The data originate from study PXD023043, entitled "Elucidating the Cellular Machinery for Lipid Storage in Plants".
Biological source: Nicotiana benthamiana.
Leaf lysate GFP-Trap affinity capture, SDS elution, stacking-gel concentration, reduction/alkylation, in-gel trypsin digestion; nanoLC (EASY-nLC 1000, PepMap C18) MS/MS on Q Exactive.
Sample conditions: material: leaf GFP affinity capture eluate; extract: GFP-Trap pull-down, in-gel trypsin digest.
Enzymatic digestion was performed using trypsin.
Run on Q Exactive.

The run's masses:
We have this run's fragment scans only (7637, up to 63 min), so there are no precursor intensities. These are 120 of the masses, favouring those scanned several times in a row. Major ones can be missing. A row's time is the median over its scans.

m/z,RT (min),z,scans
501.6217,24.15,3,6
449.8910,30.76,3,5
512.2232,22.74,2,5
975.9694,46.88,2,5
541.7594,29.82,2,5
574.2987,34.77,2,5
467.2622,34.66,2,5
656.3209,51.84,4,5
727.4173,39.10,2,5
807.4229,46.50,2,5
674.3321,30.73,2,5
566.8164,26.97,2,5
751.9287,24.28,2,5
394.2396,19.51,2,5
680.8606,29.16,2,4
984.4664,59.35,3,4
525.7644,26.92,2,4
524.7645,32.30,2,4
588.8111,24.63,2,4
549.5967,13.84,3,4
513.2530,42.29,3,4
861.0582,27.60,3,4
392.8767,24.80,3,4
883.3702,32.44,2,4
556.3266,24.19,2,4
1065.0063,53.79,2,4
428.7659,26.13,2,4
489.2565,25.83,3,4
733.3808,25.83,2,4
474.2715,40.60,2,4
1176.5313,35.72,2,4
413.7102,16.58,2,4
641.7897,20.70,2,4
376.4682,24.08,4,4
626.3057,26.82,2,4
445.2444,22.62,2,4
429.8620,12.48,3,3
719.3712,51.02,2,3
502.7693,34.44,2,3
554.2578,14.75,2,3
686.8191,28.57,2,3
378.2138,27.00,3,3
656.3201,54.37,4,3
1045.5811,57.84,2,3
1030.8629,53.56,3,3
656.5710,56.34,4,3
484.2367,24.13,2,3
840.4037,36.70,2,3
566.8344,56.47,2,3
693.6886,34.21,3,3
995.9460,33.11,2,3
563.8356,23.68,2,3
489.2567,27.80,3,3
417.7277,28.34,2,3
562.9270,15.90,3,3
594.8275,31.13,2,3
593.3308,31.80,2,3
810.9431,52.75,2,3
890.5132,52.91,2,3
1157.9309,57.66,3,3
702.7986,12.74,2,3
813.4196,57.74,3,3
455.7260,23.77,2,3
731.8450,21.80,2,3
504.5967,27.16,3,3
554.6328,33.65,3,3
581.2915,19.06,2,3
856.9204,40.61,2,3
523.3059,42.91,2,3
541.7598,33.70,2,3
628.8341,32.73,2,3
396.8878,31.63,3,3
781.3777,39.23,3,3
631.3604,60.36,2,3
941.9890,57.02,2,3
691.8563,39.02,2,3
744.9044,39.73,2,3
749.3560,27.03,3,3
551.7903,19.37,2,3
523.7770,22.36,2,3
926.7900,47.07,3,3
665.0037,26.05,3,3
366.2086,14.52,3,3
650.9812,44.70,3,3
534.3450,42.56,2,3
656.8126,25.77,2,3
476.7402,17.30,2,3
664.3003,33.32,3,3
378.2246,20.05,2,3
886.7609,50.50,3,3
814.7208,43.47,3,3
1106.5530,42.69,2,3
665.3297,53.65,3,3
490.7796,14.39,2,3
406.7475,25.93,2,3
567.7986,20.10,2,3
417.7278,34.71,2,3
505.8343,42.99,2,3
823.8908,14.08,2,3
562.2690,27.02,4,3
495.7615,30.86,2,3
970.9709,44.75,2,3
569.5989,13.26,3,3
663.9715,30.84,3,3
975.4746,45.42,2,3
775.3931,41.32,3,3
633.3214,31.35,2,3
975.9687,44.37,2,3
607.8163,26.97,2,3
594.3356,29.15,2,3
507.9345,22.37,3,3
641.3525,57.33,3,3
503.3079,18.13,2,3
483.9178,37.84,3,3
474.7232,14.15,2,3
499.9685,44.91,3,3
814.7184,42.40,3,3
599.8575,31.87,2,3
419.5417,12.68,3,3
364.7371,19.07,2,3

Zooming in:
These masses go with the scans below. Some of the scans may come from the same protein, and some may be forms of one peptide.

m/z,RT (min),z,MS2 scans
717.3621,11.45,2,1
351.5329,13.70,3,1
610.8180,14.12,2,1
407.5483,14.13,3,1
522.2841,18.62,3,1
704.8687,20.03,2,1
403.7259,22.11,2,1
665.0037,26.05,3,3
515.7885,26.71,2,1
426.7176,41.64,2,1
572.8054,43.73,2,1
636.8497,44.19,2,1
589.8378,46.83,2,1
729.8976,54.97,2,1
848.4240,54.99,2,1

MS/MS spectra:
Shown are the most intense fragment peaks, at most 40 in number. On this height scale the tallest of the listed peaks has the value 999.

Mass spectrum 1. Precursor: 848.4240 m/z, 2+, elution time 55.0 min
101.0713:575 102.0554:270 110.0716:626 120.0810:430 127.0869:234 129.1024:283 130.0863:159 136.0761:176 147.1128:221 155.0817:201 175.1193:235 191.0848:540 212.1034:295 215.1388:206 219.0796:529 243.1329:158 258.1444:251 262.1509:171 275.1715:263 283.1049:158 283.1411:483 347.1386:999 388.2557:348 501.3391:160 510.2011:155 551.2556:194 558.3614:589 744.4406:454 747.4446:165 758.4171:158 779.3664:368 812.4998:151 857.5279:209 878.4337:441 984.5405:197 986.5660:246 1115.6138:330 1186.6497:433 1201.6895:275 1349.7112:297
Peaks accounted for:
101.0713,imm. Q
102.0554,imm. E
129.1024,y1-H2O
130.0863,y1-NH3
136.0761,imm. Y
147.1128,y1
155.0817,b2-CH4SO
191.0848,a2
215.1388,EL-CO internal
219.0796,b2
243.1329,EL internal
258.1444,y2-NH3
275.1715,y2
283.1411,b3-CH4SO
347.1386,b3
388.2557,y3
501.3391,y4
510.2011,b4
558.3614,y5
744.4406,y6
857.5279,y7
986.5660,y8
1115.6138,y9
1186.6497,y10
1349.7112,y11
Top candidate: M[+15.9949]AQYAEELWGLLQK (firm)

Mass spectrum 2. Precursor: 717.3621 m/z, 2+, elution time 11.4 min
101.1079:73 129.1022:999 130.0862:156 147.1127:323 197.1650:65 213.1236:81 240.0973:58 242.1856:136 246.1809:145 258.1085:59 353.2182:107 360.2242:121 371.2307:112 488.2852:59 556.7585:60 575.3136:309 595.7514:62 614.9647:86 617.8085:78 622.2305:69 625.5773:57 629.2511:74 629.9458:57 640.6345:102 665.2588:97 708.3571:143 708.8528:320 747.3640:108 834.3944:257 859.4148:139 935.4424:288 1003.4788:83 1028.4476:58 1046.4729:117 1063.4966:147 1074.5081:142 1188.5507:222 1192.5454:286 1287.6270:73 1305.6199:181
Peaks accounted for:
101.1079,a1
129.1022,y1-H2O
130.0862,y1-NH3
147.1127,y1
240.0973,EQ-H2O internal
242.1856,b2
246.1809,y2
258.1085,EQ internal
353.2182,b3-H2O
360.2242,y3
371.2307,b3
488.2852,y5
575.3136,y6
708.3571,parent-H2O 2+
708.8528,parent-NH3 2+
747.3640,y8
834.3944,y9
859.4148,b8
935.4424,y10
1003.4788,b10
1046.4729,y11-NH3
1063.4966,y11
1074.5081,b11
1188.5507,b12
1192.5454,y12
1287.6270,b13
1305.6199,y13
Top candidate: KLEQTSGDSGANVK (firm)

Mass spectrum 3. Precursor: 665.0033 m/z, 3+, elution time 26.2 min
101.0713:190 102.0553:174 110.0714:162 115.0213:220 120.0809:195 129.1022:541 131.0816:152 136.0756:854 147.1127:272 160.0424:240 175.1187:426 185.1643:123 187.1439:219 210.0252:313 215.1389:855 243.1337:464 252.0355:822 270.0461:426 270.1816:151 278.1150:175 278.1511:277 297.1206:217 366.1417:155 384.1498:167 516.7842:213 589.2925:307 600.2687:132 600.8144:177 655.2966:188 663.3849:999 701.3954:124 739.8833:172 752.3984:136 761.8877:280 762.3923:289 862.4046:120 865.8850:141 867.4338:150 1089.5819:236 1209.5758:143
Peaks accounted for:
101.0713,imm. Q
102.0553,a1
110.0714,imm. H
129.1022,y1-H2O
147.1127,y1
297.1206,b3-H2O
384.1498,b4-H2O
739.8833,y15 2+
752.3984,y7
867.4338,y8
1209.5758,y12
Top candidate: EGQSIGVIADGVDAN[+0.9840]GKPHK (fair)

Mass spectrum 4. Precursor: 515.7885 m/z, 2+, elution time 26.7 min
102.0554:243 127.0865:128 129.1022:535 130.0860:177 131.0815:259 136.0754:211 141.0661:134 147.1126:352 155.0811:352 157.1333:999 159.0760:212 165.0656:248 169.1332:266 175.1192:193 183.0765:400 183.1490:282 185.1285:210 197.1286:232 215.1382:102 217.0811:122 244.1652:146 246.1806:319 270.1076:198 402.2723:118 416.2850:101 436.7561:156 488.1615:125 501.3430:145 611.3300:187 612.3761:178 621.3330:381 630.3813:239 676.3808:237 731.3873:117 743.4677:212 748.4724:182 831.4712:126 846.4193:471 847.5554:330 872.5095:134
Peaks accounted for:
102.0554,imm. E
129.1022,y1-H2O
130.0860,y1-NH3
131.0815,a2
141.0661,b2-H2O
147.1126,y1
159.0760,b2
246.1806,y2
270.1076,b3-H2O
402.2723,y4
436.7561,y8 2+
501.3430,y5
612.3761,y6-H2O
630.3813,y6
743.4677,y7
872.5095,y8
Top candidate: ASEIEVGVVK (good)

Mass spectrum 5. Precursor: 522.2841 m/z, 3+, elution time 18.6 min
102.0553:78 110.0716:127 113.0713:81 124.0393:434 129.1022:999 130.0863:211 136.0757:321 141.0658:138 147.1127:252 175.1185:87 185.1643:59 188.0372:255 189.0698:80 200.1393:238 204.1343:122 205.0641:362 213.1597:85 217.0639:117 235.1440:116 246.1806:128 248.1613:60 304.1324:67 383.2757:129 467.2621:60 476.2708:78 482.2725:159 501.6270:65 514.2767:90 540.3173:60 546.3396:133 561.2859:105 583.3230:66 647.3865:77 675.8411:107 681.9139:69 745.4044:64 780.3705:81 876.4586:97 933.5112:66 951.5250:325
Peaks accounted for:
102.0553,imm. E
129.1022,y1-H2O
130.0863,y1-NH3
136.0757,imm. Y
147.1127,y1
246.1806,y2
383.2757,b3
546.3396,b4
561.2859,y5
647.3865,b5
876.4586,b7
Top candidate: RLIYTNDKGEEVK (firm)
Apparently also in the isolation window: GM[+15.9949]VLAKPGTITPHTK [z=3] - b2 205.0641, y2 248.1613, b3 304.1324, y4 482.2725, y5 583.3230, y9 951.5250

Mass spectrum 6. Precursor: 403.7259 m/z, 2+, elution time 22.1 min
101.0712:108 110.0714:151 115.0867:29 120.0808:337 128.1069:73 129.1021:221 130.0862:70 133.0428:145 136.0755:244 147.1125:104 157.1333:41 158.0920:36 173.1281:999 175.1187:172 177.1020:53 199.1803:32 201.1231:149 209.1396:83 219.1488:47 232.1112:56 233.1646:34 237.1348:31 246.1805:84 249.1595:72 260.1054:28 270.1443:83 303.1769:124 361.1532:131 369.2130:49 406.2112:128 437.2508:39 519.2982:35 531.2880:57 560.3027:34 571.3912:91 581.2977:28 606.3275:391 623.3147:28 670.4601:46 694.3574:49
Peaks accounted for:
129.1021,y1-H2O
130.0862,y1-NH3
133.0428,imm. C(cam)
147.1125,y1
173.1281,a2
201.1231,b2
232.1112,C[+57.0215]V-CO internal
246.1805,y2
260.1054,C[+57.0215]V internal
270.1443,b3-H2O
361.1532,SLC[+57.0215] internal
406.2112,y3
519.2982,y4
606.3275,y5
Top candidate: TVSLC[+57.0215]VK (firm)

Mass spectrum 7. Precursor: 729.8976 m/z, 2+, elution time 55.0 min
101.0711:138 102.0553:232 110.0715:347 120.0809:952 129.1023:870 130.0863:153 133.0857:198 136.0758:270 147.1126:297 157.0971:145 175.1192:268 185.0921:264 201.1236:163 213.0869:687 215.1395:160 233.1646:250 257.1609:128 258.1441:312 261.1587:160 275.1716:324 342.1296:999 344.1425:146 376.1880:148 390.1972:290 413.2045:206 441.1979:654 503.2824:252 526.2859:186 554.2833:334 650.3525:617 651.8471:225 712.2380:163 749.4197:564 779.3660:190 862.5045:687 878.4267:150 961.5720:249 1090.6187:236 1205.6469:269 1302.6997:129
Peaks accounted for:
101.0711,imm. Q
102.0553,imm. E
120.0809,imm. F
129.1023,a2
130.0863,y1-NH3
147.1126,y1
157.0971,b2
185.0921,PD-CO internal
213.0869,PD internal
233.1646,FL-CO internal
257.1609,y2-H2O
258.1441,y2-NH3
261.1587,FL internal
275.1716,y2
342.1296,PDE internal
344.1425,DEV internal
376.1880,FLD internal
390.1972,y3
441.1979,VPDE internal
503.2824,y4
554.2833,PDEVL internal
650.3525,y5
651.8471,y11 2+
749.4197,y6
862.5045,y7
961.5720,y8
1090.6187,y9
1205.6469,y10
1302.6997,y11
Top candidate: GVPDEVLVFLDQK (firm)

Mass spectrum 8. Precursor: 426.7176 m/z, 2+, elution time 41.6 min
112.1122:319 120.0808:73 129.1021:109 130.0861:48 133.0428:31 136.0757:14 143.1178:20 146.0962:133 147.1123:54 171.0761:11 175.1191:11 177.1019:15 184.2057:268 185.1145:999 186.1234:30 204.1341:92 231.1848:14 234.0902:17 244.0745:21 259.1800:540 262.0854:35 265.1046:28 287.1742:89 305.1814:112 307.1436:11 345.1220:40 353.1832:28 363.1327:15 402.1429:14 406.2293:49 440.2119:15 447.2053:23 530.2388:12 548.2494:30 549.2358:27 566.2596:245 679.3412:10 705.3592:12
Peaks accounted for: none made
Top candidate: unassigned

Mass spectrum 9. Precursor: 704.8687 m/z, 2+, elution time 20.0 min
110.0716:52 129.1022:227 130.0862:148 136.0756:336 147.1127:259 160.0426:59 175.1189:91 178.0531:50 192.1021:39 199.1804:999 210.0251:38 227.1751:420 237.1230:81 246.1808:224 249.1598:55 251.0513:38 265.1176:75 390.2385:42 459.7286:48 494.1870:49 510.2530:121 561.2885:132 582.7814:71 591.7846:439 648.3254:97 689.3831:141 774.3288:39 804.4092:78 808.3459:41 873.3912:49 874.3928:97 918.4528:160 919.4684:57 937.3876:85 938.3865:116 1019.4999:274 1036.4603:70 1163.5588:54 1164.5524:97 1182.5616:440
Against scan 5, this peptide measures about 156.11 Da lighter. Recurring here: scan 5's y1, y2 and y5. Shifted by that mass: scan 5's b3 to 227.1751 (b2 here), b4 to 390.2385 (b3 here).
Peaks accounted for:
129.1022,y1-H2O
130.0862,y1-NH3
136.0756,imm. Y
147.1127,y1
199.1804,a2
227.1751,b2
237.1230,YT-CO internal
246.1808,y2
265.1176,YT internal
390.2385,b3
459.7286,y8 2+
494.1870,YTND internal
510.2530,y9 2+
561.2885,y5
582.7814,y10-H2O 2+
591.7846,y10 2+
648.3254,y11 2+
689.3831,y6
804.4092,y7
918.4528,y8
1019.4999,y9
1163.5588,b10
1164.5524,y10-H2O
1182.5616,y10
Top candidate: LIYTNDKGEEVK (firm)

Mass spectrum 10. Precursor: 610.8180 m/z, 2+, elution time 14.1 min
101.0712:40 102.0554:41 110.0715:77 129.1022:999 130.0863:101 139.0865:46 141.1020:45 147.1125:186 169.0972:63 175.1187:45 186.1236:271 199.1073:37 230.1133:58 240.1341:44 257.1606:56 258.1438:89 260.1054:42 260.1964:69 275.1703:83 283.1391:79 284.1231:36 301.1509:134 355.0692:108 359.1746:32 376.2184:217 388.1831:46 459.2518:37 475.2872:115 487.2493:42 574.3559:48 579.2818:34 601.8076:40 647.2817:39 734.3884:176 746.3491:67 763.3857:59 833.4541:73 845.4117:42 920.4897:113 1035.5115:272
Peaks accounted for:
101.0712,imm. Q
129.1022,y1-H2O
130.0863,y1-NH3
147.1125,y1
169.0972,b2-NH3
186.1236,b2
230.1133,TQ internal
257.1606,y2-H2O
258.1438,y2-NH3
260.1054,VC[+57.0215] internal
275.1703,y2
283.1391,b3-H2O
284.1231,b3-NH3
301.1509,b3
359.1746,VC[+57.0215]V internal
376.2184,y3
388.1831,b4
475.2872,y4
487.2493,b5
574.3559,y5
601.8076,parent-H2O 2+
647.2817,b6
734.3884,y6
746.3491,b7
833.4541,y7
845.4117,b8
920.4897,y8
1035.5115,y9
Top candidate: GKDSVC[+57.0215]VVTQK (firm)

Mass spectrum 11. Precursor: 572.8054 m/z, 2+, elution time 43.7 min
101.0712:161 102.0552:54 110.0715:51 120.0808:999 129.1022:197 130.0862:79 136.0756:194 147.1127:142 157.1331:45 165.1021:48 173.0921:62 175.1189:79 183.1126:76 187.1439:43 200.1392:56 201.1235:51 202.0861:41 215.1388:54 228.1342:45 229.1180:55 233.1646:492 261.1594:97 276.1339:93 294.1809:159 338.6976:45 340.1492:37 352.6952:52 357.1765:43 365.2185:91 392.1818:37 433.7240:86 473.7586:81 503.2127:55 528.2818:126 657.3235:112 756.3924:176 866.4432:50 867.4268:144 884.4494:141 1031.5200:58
Peaks accounted for:
101.0712,imm. Q
102.0552,imm. E
120.0808,imm. F
129.1022,y1-H2O
130.0862,y1-NH3
136.0756,imm. Y
147.1127,y1
200.1392,QV-CO internal
201.1235,VE-CO internal
228.1342,QV internal
229.1180,VE internal
233.1646,a2
261.1594,b2
276.1339,FQ internal
294.1809,y2
357.1765,QVE internal
365.2185,y3
392.1818,VEY internal
433.7240,y7-H2O 2+
528.2818,y4
657.3235,y5
756.3924,y6
866.4432,y7-H2O
867.4268,y7-NH3
884.4494,y7
1031.5200,y8
Top candidate: LFQVEYAFK (firm)

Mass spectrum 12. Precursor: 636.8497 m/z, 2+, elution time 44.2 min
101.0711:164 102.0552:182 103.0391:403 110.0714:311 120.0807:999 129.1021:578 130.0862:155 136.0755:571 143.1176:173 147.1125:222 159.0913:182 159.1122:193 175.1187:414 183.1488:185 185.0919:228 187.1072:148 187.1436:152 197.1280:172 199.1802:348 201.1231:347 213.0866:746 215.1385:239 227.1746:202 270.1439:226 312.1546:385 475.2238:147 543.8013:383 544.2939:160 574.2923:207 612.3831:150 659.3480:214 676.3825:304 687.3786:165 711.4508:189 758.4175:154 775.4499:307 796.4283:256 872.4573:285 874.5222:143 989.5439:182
Peaks accounted for:
101.0711,imm. Q
159.1122,a2
175.1187,y1
187.1072,b2
312.1546,PDV internal
543.8013,y9 2+
612.3831,y5-CH4SO
659.3480,y5-NH3
676.3825,y5
711.4508,y6-CH4SO
758.4175,y6-NH3
775.4499,y6
874.5222,y7
989.5439,y8
Top candidate: VSPDVVQM[+15.9949]LLR (good)

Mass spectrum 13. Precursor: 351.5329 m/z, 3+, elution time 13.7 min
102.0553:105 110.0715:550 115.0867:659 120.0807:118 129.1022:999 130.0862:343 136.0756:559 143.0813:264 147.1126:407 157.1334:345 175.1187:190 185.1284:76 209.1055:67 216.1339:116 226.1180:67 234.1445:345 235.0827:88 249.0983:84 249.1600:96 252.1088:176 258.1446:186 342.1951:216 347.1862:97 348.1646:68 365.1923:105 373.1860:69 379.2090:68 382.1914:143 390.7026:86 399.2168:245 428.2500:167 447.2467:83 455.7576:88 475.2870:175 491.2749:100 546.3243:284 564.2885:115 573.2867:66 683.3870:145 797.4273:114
Peaks accounted for:
110.0715,imm. H
115.0867,a2
129.1022,y1-H2O
130.0862,y1-NH3
143.0813,b2
147.1126,y1
157.1334,AI-CO internal
185.1284,AI internal
216.1339,y2-H2O
234.1445,y2
252.1088,NH internal
342.1951,y7 2+
365.1923,INH internal
390.7026,y8-NH3 2+
399.2168,y8 2+
447.2467,y9-NH3 2+
455.7576,y9 2+
475.2870,y5
491.2749,y10 2+
546.3243,y6
683.3870,y7
797.4273,y8
Top candidate: AAINHAGALSK (firm)

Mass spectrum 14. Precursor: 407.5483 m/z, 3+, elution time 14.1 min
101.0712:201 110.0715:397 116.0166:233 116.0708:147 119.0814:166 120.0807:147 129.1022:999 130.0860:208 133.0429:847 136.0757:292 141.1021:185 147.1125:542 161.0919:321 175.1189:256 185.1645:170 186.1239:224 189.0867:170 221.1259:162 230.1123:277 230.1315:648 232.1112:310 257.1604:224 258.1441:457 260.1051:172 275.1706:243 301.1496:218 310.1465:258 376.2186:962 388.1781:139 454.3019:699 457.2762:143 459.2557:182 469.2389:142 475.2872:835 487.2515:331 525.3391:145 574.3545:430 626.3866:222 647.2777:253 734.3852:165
The same neutral mass as scan 10, in a different charge state and at about the same time. Shared peaks include scan 10's b5, b6, y1, y2, y3, y4, y5 and y6.
Peaks accounted for:
101.0712,imm. Q
129.1022,y1-H2O
130.0860,y1-NH3
133.0429,imm. C(cam)
147.1125,y1
186.1239,b2
230.1123,TQ internal
232.1112,VC[+57.0215]-CO internal
257.1604,y2-H2O
258.1441,y2-NH3
260.1051,VC[+57.0215] internal
275.1706,y2
301.1496,b3
376.2186,y3
388.1781,b4
457.2762,y4-H2O
459.2557,a5
469.2389,b5-H2O
475.2872,y4
487.2515,b5
574.3545,y5
647.2777,b6
734.3852,y6
Top candidate: GKDSVC[+57.0215]VVTQK (firm)

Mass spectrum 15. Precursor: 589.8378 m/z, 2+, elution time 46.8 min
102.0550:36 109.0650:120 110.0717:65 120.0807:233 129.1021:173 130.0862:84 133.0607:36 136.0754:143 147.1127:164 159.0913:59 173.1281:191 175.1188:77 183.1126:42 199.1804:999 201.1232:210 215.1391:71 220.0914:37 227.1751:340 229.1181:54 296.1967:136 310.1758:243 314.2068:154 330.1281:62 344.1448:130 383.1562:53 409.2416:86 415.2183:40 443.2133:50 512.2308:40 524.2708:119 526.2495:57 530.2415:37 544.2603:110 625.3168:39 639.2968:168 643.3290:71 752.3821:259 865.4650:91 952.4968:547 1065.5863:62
Peaks accounted for:
129.1021,y1-H2O
130.0862,y1-NH3
136.0754,imm. Y
147.1127,y1
173.1281,LS-CO internal
183.1126,LS-H2O internal
199.1804,a2
201.1232,LS internal
227.1751,b2
229.1181,ID internal
296.1967,b3-H2O
310.1758,y2
314.2068,b3
330.1281,DDV internal
344.1448,IDD internal
409.2416,y3
443.2133,IDDV internal
524.2708,y4
639.2968,y5
752.3821,y6
865.4650,y7
952.4968,y8
1065.5863,y9
Top candidate: LLSLIDDVYK (firm)

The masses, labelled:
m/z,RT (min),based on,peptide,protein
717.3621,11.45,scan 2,KLEQTSGDSGANVK,VATG1
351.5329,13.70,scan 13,AAINHAGALSK,REF/SRPP-like protein At1g67360 (A0A1U7XTS9)
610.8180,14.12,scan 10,GKDSVC[+57.0215]VVTQK,PAA1
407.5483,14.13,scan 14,GKDSVC[+57.0215]VVTQK,PAA1
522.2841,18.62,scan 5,RLIYTNDKGEEVK,ferredoxin--NADP(+) reductase (A0A481NUV9)
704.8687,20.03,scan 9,LIYTNDKGEEVK,ferredoxin--NADP(+) reductase (A0A481NUV9)
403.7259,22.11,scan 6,TVSLC[+57.0215]VK,ferredoxin--NADP(+) reductase (A0A481NUV9)
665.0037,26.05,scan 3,EGQSIGVIADGVDAN[+0.9840]GKPHK (uncertain),"ferredoxin--NADP(+) reductase (A0A481NUV9), if the peptide is right"
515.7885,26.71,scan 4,ASEIEVGVVK,PAA1
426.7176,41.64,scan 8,unassigned,-
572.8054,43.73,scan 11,LFQVEYAFK,PAA1
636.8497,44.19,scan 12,VSPDVVQM[+15.9949]LLR,VATG1
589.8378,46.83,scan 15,LLSLIDDVYK,Eukaryotic translation initiation factor 3 subunit F (A0A1S3ZLB1)
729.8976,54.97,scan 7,GVPDEVLVFLDQK,REF/SRPP-like protein At1g67360 (A0A1U7XTS9)
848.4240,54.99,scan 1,M[+15.9949]AQYAEELWGLLQK,ferredoxin--NADP(+) reductase (A0A481NUV9)

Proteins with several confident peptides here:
- Scans 1, 5, 6 and 9: 4 peptides of ferredoxin--NADP(+) reductase (A0A481NUV9, Nicotiana benthamiana). These scans cover residues 158-177 and 299-312 of its 362 residues. Scan 3 may belong here too.
- Scans 2 and 12: 2 peptides of V-type proton ATPase subunit G 1 (VATG1, O82702, Nicotiana tabacum). These scans cover residues 60-73 and 93-103 of its 110 residues.
- Scans 4, 10, 11 and 14: 3 peptides of Proteasome subunit alpha type-6 (PAA1, Q9XG77, Nicotiana tabacum). These scans cover residues 22-30, 44-54 and 212-221 of its 246 residues.
- Scans 7 and 13: 2 peptides of REF/SRPP-like protein At1g67360 (LOC104242141, A0A1U7XTS9, Nicotiana sylvestris). These scans cover residues 70-82 and 130-140 of its 230 residues.